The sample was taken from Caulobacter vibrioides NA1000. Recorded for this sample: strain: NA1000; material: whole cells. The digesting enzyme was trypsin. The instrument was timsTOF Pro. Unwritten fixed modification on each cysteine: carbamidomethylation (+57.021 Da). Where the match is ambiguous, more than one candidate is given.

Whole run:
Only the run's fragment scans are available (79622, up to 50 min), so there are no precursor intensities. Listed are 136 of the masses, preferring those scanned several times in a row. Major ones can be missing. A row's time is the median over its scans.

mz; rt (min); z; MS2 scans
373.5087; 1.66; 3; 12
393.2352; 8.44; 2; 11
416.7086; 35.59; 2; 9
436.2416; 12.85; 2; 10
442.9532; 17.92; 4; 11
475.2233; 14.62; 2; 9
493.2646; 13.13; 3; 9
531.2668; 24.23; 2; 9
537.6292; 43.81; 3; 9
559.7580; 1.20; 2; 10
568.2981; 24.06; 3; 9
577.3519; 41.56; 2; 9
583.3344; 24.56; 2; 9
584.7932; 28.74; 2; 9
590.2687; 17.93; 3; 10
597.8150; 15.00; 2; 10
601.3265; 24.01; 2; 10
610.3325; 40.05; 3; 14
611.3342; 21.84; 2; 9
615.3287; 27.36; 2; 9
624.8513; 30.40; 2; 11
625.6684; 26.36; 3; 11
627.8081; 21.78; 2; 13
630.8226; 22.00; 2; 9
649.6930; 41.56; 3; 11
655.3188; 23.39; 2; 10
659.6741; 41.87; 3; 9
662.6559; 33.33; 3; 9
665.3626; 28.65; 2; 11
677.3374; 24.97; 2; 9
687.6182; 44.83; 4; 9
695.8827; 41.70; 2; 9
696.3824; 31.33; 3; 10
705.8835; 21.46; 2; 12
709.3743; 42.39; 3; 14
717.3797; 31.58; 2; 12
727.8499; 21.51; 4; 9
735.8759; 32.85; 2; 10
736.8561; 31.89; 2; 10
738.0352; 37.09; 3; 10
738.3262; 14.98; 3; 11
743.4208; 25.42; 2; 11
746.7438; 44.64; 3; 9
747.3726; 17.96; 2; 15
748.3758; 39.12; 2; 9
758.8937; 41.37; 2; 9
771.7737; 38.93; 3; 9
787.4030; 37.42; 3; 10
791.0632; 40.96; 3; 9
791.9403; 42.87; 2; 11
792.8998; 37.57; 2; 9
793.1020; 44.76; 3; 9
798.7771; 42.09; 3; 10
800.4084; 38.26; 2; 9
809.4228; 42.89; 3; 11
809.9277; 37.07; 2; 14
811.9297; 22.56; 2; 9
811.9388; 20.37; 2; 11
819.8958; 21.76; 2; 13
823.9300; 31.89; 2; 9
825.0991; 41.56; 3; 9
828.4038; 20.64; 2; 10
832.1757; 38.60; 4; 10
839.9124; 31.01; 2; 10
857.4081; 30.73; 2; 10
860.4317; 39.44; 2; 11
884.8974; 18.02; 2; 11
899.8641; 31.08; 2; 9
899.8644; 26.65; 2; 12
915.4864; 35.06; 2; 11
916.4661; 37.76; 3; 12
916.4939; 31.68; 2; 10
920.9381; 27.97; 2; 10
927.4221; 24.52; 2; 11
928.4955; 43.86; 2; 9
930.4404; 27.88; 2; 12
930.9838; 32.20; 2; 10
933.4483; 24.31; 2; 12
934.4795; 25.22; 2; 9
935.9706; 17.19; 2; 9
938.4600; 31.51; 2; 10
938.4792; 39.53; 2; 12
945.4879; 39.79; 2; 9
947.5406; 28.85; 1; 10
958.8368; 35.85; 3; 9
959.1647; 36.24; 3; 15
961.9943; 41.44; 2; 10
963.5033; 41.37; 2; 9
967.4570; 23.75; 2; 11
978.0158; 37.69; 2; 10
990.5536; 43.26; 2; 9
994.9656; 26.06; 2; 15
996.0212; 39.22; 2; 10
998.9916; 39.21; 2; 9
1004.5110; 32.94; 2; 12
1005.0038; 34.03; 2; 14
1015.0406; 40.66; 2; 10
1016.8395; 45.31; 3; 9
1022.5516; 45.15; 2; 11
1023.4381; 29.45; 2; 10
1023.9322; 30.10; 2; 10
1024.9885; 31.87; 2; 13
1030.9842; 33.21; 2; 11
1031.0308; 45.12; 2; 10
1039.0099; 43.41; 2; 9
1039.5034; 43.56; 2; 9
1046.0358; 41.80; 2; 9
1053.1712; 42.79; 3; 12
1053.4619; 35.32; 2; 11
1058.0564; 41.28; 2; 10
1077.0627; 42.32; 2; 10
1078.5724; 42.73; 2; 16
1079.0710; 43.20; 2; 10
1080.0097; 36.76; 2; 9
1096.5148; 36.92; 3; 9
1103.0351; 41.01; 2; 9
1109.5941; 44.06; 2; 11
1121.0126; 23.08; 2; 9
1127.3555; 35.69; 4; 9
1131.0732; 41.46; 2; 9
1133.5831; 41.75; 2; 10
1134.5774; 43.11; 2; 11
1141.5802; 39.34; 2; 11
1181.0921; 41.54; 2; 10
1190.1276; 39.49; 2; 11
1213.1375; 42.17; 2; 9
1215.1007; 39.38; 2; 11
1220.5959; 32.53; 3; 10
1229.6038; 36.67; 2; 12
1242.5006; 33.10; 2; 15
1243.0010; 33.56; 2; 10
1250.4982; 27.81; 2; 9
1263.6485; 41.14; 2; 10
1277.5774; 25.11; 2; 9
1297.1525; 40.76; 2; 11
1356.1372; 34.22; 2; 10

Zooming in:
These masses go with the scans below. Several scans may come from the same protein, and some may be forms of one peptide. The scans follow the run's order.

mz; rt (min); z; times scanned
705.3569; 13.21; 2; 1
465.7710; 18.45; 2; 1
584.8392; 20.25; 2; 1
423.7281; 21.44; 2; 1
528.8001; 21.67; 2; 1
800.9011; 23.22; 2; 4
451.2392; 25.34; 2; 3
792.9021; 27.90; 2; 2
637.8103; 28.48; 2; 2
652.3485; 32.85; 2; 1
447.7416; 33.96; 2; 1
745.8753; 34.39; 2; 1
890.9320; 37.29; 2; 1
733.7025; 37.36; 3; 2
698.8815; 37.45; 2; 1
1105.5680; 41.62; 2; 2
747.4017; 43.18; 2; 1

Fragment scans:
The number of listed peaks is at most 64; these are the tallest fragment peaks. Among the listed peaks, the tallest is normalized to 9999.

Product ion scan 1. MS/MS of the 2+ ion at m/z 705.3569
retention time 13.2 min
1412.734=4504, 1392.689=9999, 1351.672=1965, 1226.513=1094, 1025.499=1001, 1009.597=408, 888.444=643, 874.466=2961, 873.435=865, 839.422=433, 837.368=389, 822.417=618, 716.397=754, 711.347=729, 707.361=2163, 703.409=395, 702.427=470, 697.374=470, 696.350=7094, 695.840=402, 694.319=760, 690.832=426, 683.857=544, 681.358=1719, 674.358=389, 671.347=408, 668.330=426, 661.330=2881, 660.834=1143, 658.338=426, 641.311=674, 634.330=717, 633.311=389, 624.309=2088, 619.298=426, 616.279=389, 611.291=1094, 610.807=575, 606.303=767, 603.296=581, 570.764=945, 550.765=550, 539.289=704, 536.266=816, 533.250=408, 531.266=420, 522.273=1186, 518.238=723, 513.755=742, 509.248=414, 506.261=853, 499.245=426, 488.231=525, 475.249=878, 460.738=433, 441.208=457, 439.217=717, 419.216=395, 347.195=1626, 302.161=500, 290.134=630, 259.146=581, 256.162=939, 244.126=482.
Peptide call: unassigned

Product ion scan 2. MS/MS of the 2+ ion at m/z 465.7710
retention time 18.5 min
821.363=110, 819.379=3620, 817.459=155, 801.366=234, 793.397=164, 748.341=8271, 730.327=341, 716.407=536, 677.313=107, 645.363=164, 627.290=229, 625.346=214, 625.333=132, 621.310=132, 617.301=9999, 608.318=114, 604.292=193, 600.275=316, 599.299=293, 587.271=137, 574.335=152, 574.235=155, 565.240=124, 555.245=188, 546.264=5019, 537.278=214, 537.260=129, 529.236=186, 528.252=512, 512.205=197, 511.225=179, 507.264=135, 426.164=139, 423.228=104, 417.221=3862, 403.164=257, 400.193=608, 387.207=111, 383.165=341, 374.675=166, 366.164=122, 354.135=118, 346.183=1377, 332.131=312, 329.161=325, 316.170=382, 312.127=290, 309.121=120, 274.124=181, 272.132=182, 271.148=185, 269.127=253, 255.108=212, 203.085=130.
Peptide call: LTAAQATVR (confidence 90%)
Ion assignments: 574.335 [y5] | 645.363 [y6] | 716.407 [y7] | 817.459 [y8]
Apparently also in the isolation window: LAMAEAGNR, 2+, precursor 466.73. Ions: 316.170 [b3] | 346.183 [y3] | 387.207 [b4] | 417.221 [y4] | 546.264 [y5] | 617.301 [y6] | 748.341 [y7] | 819.379 [y8]

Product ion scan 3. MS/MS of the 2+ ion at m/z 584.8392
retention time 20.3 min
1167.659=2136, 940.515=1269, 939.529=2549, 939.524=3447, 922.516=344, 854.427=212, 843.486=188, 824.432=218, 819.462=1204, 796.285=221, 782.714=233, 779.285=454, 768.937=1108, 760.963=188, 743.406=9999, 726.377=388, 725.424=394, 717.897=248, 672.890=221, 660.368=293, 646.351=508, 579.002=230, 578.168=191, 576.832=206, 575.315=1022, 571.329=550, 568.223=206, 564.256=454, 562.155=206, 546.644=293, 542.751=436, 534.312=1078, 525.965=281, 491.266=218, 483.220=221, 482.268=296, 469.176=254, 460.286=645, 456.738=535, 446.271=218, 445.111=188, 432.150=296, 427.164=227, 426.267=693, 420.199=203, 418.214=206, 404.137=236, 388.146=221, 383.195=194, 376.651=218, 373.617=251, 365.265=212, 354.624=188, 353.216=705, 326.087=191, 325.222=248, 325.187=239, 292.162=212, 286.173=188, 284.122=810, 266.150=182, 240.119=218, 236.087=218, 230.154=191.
Peptide call: TKPVPADVVSR (confidence 99%)
Ion assignments: 230.154 [b2] | 284.122 [int PAD] | 286.173 [int VVS] | 325.222 [int KPV] | 383.195 [int VPAD] | 426.267 [b4] | 460.286 [y4] | 534.312 [y10²⁺] | 575.315 [y5] | 646.351 [y6] | 726.377 [y7-NH3] | 743.406 [y7] | 939.524 [y9]

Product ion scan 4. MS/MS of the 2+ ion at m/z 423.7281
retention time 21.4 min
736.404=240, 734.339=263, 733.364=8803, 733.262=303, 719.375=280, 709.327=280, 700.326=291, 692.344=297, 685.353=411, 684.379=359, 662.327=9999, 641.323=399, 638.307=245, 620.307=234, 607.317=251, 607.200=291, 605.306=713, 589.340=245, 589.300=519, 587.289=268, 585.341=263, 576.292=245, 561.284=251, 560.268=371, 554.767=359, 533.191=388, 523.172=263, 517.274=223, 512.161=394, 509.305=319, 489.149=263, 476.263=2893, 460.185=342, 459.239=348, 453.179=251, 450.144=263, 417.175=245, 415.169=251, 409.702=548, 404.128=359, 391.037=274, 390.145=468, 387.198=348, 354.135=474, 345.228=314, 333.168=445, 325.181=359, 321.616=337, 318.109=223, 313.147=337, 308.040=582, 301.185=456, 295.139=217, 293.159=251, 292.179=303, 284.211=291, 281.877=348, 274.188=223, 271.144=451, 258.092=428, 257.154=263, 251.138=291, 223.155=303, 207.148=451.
Peptide call: LAGEMAVR (confidence 99%)
Ion assignments: 274.188 [y2] | 318.109 [int GEM] | 345.228 [y3] | 459.239 [y4-NH3] | 476.263 [y4] | 605.306 [y5] | 662.327 [y6] | 733.364 [y7]

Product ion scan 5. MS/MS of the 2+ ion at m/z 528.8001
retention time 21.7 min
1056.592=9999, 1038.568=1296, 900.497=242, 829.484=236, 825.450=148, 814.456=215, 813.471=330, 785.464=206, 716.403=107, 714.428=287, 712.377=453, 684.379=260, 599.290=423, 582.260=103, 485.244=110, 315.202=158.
Peptide call: RDAAANLIGR (confidence 90%)
Ion assignments: 485.244 [b5] | 582.260 [b6-NH3] | 599.290 [b6] | 684.379 [a7] | 712.377 [b7] | 714.428 [y7] | 785.464 [y8] | 825.450 [b8] | 900.497 [y9] | 1056.592 [precursor]

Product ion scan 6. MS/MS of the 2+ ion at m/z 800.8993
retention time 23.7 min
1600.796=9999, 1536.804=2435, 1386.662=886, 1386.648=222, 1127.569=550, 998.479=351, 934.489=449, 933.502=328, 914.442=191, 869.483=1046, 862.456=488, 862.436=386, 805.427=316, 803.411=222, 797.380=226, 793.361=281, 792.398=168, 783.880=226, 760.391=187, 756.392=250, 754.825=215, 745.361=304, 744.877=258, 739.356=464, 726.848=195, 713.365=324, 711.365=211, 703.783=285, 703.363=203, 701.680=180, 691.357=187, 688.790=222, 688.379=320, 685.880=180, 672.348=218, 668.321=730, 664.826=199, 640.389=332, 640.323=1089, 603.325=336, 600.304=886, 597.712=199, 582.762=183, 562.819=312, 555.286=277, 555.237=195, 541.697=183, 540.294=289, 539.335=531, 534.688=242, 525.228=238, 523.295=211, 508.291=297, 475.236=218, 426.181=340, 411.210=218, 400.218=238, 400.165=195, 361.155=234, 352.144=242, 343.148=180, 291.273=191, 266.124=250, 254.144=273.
Peptide call: ITGMAGHAGTTPM(+15.99)ALR (confidence 90%)
Ion assignments: 539.335 [y5-CH4SO] | 555.286 [y11-H2O²⁺] | 603.325 [y5] | 640.323 [a7] | 668.321 [b7] | 711.365 [a8] | 739.356 [b8] | 792.398 [precursor-NH3²⁺] | 805.427 [y7] | 862.436 [y8] | 869.483 [y9-CH4SO] | 998.479 [b11] | 1127.569 [y11] | 1386.662 [y14] | 1600.796 [precursor]

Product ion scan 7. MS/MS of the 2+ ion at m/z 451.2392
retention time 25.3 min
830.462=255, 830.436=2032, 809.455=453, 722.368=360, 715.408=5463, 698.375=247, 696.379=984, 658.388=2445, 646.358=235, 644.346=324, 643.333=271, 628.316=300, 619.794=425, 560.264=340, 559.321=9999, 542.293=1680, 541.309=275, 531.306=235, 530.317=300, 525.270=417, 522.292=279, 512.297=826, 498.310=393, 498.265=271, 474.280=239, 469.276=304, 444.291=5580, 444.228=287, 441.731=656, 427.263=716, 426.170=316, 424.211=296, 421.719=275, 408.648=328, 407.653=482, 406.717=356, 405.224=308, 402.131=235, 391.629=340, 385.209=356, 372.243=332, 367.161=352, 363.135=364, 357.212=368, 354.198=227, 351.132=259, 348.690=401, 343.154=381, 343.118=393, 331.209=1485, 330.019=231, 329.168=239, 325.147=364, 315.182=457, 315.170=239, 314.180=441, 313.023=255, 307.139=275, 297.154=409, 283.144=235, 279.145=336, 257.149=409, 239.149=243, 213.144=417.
Peptide call: ADGVDIGVR (confidence 99%)
Ion assignments: 314.180 [y3-NH3] | 325.147 [b4-H2O] | 331.209 [y3] | 385.209 [int GVDI] | 406.717 [y8-H2O²⁺] | 427.263 [y4-NH3] | 444.291 [y4] | 541.309 [y5-H2O] | 542.293 [y5-NH3] | 559.321 [y5] | 658.388 [y6] | 715.408 [y7] | 830.436 [y8]

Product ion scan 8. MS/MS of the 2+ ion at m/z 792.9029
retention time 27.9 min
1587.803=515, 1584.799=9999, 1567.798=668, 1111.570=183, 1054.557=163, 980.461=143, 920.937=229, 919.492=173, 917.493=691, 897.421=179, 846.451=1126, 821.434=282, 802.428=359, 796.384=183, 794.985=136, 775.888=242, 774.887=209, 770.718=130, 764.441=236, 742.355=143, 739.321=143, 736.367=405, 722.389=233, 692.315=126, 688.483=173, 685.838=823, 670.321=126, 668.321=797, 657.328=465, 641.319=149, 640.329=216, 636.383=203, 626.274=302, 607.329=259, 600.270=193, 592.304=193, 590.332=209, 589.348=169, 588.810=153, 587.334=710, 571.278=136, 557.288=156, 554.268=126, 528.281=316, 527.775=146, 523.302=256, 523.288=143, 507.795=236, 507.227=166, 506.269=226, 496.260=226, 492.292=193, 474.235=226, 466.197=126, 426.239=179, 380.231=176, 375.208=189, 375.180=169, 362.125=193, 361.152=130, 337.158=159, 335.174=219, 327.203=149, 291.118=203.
Compared with scan 6, this peptide measures about 15.99 Da lighter. The peaks in common include that scan's b7. Shifted by that mass: that scan's y5 to 587.334, y8 to 846.451, y11 to 1111.570.
Peptide call: ITGMAGHAGTTPMALR (confidence 99%)
Ion assignments: 361.152 [int TGMA] | 474.235 [b5] | 527.775 [y10²⁺] | 587.334 [y5] | 640.329 [a7] | 657.328 [y13²⁺] | 668.321 [b7] | 685.838 [y14²⁺] | 736.367 [y15²⁺] | 796.384 [b9] | 846.451 [y8] | 897.421 [b10] | 917.493 [y9] | 980.461 [b11-H2O] | 1054.557 [y10] | 1111.570 [y11] | 1584.799 [precursor]
Apparently also in the isolation window: AAQTQAHIQIPPGPR, 2+, precursor 792.93. Ions: 523.302 [y5] | 636.383 [y6] | 764.441 [y7] | 821.434 [b8]

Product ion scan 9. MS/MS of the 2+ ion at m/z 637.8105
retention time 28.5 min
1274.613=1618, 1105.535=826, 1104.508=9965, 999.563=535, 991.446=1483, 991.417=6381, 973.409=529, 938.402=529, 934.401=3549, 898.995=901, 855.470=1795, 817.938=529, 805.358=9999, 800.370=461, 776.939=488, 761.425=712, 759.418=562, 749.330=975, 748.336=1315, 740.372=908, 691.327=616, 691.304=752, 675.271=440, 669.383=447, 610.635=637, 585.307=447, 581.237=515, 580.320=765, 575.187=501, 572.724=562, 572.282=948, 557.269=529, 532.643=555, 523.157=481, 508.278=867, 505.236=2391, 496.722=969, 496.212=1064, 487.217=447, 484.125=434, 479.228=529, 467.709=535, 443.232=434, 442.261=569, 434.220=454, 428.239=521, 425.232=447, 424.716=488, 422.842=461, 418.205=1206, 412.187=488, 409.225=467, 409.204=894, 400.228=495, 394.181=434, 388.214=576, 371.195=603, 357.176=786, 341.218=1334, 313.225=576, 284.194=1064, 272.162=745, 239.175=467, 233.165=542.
Peptide call: AVLGEGGWSQDR (confidence 99%)
Ion assignments: 284.194 [b3] | 313.225 [a4] | 341.218 [b4] | 357.176 [int LGEG] | 394.181 [y7-H2O²⁺] | 418.205 [y3] | 467.709 [y8²⁺] | 496.212 [y9²⁺] | 505.236 [y4] | 748.336 [y6] | 805.358 [y7] | 934.401 [y8] | 973.409 [y9-H2O] | 991.417 [y9] | 1104.508 [y10] | 1274.613 [precursor]

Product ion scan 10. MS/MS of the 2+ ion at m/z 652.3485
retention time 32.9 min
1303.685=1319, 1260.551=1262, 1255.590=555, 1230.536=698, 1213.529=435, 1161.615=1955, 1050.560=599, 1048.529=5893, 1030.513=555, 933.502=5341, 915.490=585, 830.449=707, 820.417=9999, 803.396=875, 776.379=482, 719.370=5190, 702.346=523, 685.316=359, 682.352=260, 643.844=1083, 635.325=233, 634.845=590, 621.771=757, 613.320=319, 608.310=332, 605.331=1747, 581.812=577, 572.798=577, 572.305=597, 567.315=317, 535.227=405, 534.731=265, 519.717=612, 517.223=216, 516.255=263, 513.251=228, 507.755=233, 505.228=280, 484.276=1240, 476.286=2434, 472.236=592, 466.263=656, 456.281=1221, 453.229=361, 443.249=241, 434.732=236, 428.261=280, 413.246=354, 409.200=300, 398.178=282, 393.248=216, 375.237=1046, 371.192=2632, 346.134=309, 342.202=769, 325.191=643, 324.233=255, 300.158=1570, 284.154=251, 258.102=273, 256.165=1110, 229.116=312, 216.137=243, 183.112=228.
Peptide call: AALDLTNETSIR (confidence 99%)
Ion assignments: 256.165 [b3] | 300.158 [int ALD] | 342.202 [int LDL] | 371.192 [b4] | 375.237 [y3] | 443.249 [int LDLT] | 456.281 [a5] | 466.263 [b5-H2O] | 476.286 [y4] | 484.276 [b5] | 516.255 [y9-NH3²⁺] | 567.315 [b6-H2O] | 572.305 [y10-H2O²⁺] | 572.798 [y10-NH3²⁺] | 605.331 [y5] | 608.310 [y11-NH3²⁺] | 643.844 [precursor-NH3²⁺] | 682.352 [b7-NH3] | 702.346 [y6-NH3] | 719.370 [y6] | 803.396 [y7-NH3] | 820.417 [y7] | 915.490 [y8-H2O] | 933.502 [y8] | 1030.513 [y9-H2O] | 1048.529 [y9] | 1161.615 [y10] | 1303.685 [precursor]

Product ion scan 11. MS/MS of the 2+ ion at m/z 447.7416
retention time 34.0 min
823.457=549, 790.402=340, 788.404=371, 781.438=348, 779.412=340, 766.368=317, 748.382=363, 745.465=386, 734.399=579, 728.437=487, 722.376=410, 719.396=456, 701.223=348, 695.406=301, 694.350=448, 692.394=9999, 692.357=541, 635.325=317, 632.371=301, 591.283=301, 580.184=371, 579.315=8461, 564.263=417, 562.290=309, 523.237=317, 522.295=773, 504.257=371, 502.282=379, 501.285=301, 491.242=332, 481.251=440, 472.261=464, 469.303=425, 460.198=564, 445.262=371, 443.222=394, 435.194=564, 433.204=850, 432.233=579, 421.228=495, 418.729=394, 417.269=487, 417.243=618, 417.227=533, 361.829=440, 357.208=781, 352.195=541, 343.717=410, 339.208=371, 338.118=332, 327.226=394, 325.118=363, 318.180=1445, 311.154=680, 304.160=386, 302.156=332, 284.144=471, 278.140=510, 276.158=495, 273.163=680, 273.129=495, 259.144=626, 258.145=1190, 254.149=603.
Peptide call: AMLGFVEK (confidence 99%)
Ion assignments: 258.145 [y2-H2O] | 276.158 [y2] | 302.156 [int MLG] | 357.208 [y3-H2O] | 522.295 [y4] | 562.290 [y5-NH3] | 579.315 [y5] | 692.394 [y6] | 748.382 [b7] | 823.457 [y7]

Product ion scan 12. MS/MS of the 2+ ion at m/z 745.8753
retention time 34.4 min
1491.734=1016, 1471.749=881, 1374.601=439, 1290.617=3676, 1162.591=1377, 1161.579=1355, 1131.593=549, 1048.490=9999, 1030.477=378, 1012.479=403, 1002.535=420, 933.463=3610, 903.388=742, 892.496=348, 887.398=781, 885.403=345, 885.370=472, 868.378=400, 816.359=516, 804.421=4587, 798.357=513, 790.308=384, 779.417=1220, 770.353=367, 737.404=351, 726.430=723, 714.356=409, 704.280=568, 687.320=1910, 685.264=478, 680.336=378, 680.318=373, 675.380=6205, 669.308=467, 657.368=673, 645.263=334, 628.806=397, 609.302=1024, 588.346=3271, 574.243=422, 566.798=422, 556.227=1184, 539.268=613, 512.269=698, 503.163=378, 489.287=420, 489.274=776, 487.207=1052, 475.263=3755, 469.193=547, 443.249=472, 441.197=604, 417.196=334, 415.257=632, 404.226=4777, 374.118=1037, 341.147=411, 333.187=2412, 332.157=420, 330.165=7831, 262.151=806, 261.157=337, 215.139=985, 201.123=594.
Peptide call: SIEIDEESLAAASR (confidence 99%)
Ion assignments: 201.123 [b2] | 262.151 [y2] | 330.165 [b3] | 333.187 [y3] | 374.118 [int DEE] | 404.226 [y4] | 415.257 [a4] | 443.249 [b4] | 475.263 [y5] | 487.207 [int EIDE] | 588.346 [y6] | 657.368 [y7-H2O] | 669.308 [b6-H2O] | 675.380 [y7] | 687.320 [b6] | 798.357 [b7-H2O] | 804.421 [y8] | 816.359 [b7] | 903.388 [b8] | 933.463 [y9] | 1030.477 [y10-H2O] | 1048.490 [y10] | 1161.579 [y11] | 1162.591 [y11 13C] | 1290.617 [y12]

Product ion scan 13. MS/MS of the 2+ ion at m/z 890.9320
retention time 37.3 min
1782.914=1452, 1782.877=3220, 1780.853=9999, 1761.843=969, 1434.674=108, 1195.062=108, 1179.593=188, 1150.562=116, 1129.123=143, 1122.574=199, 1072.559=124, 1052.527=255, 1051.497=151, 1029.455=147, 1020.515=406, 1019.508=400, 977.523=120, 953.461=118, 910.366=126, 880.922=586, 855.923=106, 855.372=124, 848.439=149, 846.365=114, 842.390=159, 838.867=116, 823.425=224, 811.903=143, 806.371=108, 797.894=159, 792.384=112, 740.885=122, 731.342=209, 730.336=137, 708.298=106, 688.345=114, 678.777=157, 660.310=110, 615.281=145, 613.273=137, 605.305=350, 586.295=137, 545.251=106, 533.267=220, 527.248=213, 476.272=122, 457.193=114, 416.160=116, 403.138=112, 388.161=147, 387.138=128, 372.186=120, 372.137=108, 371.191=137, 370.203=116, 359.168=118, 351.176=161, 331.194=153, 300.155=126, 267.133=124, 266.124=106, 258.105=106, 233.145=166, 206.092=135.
Peptide call: AKDETGGAVEAFELMGR (confidence 90%)
Ion assignments: 476.272 [y4] | 527.248 [b5-H2O] | 545.251 [b5] | 605.305 [y5] | 730.336 [b8] | 806.371 [y7-NH3] | 823.425 [y7] | 1122.574 [y10] | 1179.593 [y11]

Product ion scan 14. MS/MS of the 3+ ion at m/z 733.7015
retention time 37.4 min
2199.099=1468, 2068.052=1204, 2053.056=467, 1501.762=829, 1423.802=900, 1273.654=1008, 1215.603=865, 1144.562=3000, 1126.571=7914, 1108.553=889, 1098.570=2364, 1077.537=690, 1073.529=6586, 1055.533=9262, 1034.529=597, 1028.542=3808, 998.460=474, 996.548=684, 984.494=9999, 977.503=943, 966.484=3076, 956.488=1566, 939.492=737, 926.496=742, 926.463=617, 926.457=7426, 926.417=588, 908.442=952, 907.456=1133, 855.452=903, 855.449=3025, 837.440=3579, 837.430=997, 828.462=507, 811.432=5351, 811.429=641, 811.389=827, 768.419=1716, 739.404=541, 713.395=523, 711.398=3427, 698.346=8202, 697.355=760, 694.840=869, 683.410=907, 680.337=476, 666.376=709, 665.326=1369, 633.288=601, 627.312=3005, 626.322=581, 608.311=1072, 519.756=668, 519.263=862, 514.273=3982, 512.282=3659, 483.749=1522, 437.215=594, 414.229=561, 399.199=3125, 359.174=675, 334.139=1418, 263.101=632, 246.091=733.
Peptide call: MNLRPVGSEAAFDLADLHDK (confidence 99%)
Ion assignments: 246.091 [b2] | 263.101 [int FD] | 334.139 [int AFD] | 359.174 [b3] | 399.199 [y3] | 437.215 [int ADLH] | 483.749 [b9-H2O²⁺] | 512.282 [y4] | 519.263 [b10-H2O²⁺] | 519.756 [b10-NH3²⁺] | 608.311 [y11²⁺] | 627.312 [y5] | 680.337 [y6-H2O] | 694.840 [b13²⁺] | 698.346 [y6] | 711.398 [b6] | 768.419 [b7] | 811.432 [y7] | 837.440 [b8-H2O] | 855.452 [b8] | 908.442 [y8-H2O] | 926.457 [y8] | 966.484 [b9-H2O] | 977.503 [y18²⁺] | 984.494 [b9] | 1034.529 [y19²⁺] | 1055.533 [b10] | 1073.529 [y9] | 1098.570 [a11] | 1108.553 [b11-H2O] | 1126.571 [b11] | 1144.562 [y10] | 1215.603 [y11] | 1501.762 [b14] | 2068.052 [y19] | 2199.099 [precursor]

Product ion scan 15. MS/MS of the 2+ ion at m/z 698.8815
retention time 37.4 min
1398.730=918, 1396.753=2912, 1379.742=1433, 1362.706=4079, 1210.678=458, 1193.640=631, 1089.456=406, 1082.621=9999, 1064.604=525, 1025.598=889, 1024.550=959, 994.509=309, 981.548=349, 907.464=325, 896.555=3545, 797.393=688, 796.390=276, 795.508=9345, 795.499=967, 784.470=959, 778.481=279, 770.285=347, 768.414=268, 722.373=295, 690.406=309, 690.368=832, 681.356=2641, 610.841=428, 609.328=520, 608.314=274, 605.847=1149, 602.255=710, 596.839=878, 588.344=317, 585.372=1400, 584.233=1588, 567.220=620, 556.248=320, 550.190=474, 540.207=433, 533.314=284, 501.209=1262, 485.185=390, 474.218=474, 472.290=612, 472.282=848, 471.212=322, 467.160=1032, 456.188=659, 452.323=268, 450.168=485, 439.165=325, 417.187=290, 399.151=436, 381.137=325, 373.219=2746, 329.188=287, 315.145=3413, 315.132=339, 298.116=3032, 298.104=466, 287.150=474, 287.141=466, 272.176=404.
Peptide call: WQGETPLLVTPR (confidence 99%)
Ion assignments: 287.150 [a2] | 298.116 [b2-NH3] | 315.132 [int QGE] | 315.145 [b2] | 373.219 [y3] | 472.290 [y4] | 501.209 [b4] | 585.372 [y5] | 596.839 [y11-H2O²⁺] | 602.255 [b5] | 605.847 [y11²⁺] | 690.368 [precursor-NH3²⁺] | 778.481 [y7-NH3] | 795.508 [y7] | 896.555 [y8] | 907.464 [b8-H2O] | 1024.550 [b9] | 1025.598 [y9] | 1064.604 [y10-H2O] | 1082.621 [y10] | 1210.678 [y11] | 1396.753 [precursor]

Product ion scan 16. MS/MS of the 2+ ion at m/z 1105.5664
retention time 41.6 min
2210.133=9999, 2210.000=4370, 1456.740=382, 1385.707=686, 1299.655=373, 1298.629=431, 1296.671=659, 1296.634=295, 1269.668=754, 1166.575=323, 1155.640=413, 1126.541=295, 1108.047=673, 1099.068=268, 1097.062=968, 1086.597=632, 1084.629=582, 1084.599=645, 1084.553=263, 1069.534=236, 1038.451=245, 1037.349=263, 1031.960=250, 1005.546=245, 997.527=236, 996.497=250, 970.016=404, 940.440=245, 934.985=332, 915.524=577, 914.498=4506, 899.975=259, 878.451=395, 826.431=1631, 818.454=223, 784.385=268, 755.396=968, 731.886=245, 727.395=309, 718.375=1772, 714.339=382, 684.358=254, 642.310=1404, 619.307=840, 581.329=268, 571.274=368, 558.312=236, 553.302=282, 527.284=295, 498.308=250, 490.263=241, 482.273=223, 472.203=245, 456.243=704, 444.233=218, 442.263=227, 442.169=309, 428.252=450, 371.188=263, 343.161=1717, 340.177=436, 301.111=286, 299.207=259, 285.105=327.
Peptide call: AEAALADLANDAGLPVVETQGGK (confidence 99%)
Ion assignments: 343.161 [b4] | 428.252 [a5] | 456.243 [b5] | 490.263 [y5] | 527.284 [b6] | 619.307 [y6] | 642.310 [b7] | 718.375 [y7] | 755.396 [b8] | 826.431 [b9] | 914.498 [y9] | 970.016 [y20²⁺] | 1084.599 [y11] | 1097.062 [precursor-NH3²⁺] | 1126.541 [b12] | 1155.640 [y12] | 2210.133 [precursor]

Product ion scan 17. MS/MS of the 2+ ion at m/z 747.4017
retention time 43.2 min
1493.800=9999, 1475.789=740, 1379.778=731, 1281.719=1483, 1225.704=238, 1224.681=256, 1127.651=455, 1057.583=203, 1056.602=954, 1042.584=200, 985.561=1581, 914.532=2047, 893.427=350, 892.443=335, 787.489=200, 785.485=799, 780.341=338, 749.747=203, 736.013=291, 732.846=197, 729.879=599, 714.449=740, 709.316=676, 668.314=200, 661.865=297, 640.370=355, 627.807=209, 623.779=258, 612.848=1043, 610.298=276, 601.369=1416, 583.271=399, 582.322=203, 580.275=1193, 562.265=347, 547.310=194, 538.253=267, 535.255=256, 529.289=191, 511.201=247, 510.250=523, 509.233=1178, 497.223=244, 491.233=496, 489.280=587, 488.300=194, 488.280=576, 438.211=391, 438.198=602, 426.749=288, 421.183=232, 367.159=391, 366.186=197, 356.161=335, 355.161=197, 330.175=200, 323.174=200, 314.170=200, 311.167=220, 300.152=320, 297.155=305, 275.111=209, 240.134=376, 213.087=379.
Peptide call: DPGPAAAEAILALER (confidence 99%)
Ion assignments: 213.087 [b2] | 240.134 [int PAA] | 297.155 [int GPAA] | 314.170 [int EAI] | 367.159 [b4] | 438.198 [b5] | 488.280 [y4] | 491.233 [b6-H2O] | 509.233 [b6] | 562.265 [b7-H2O] | 580.275 [b7] | 601.369 [y5] | 612.848 [y12²⁺] | 709.316 [b8] | 714.449 [y6] | 780.341 [b9] | 785.485 [y7] | 893.427 [b10] | 914.532 [y8] | 985.561 [y9] | 1056.602 [y10] | 1127.651 [y11] | 1224.681 [y12] | 1281.719 [y13] | 1493.800 [precursor]

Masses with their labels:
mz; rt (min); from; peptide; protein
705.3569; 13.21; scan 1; unknown; -
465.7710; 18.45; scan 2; LTAAQATVR; iolD
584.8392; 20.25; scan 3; TKPVPADVVSR; FAD/FMN-containing dehydrogenase (A0A0H3CD86)
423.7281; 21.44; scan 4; LAGEMAVR; dTDP-4-dehydrorhamnose reductase (A0A0H3C6R2)
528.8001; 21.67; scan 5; RDAAANLIGR; N-carbamoyl-L-amino acid hydrolase (A0A0H3CAG9)
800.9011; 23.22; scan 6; ITGMAGHAGTTPM(+15.99)ALR; N-carbamoyl-L-amino acid hydrolase (A0A0H3CAG9)
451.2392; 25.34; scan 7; ADGVDIGVR; N-carbamoyl-L-amino acid hydrolase (A0A0H3CAG9)
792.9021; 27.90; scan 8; ITGMAGHAGTTPMALR; N-carbamoyl-L-amino acid hydrolase (A0A0H3CAG9)
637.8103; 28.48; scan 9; AVLGEGGWSQDR; FAD/FMN-containing dehydrogenase (A0A0H3CD86)
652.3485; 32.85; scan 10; AALDLTNETSIR; dTDP-4-dehydrorhamnose reductase (A0A0H3C6R2)
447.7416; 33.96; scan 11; AMLGFVEK; N-carbamoyl-L-amino acid hydrolase (A0A0H3CAG9)
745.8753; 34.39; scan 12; SIEIDEESLAAASR; CCNA_02430
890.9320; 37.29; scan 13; AKDETGGAVEAFELMGR; FAD/FMN-containing dehydrogenase (A0A0H3CD86)
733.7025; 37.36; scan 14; MNLRPVGSEAAFDLADLHDK; Ribosomal-protein-S18-alanine acetyltransferase (A0A0H3C3N4)
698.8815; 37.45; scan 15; WQGETPLLVTPR; FAD/FMN-containing dehydrogenase (A0A0H3CD86)
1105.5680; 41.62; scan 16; AEAALADLANDAGLPVVETQGGK; iolD
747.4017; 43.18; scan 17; DPGPAAAEAILALER; N-carbamoyl-L-amino acid hydrolase (A0A0H3CAG9)

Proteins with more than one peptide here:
- Scans 2 and 16: 2 peptides of Myo-inositol catabolism protein IolD (iolD, A0A0H3C735). These scans cover residues 6-14 and 245-267 of its 614 residues.
- Scans 3, 9, 13 and 15: 4 peptides of FAD/FMN-containing dehydrogenase (CCNA_03500, A0A0H3CD86). These scans cover residues 2-12, 15-26, 40-51 and 242-258 of its 469 residues.
- Scans 4 and 10: 2 peptides of dTDP-4-dehydrorhamnose reductase (CCNA_01198, A0A0H3C6R2). These scans cover residues 37-48 and 134-141 of its 300 residues.
- Scans 5, 6, 7, 8, 11 and 17: 5 peptides of N-carbamoyl-L-amino acid hydrolase (CCNA_02686, A0A0H3CAG9). These scans cover residues 2-10, 59-68, 224-239, 241-255 and 403-410 of its 427 residues.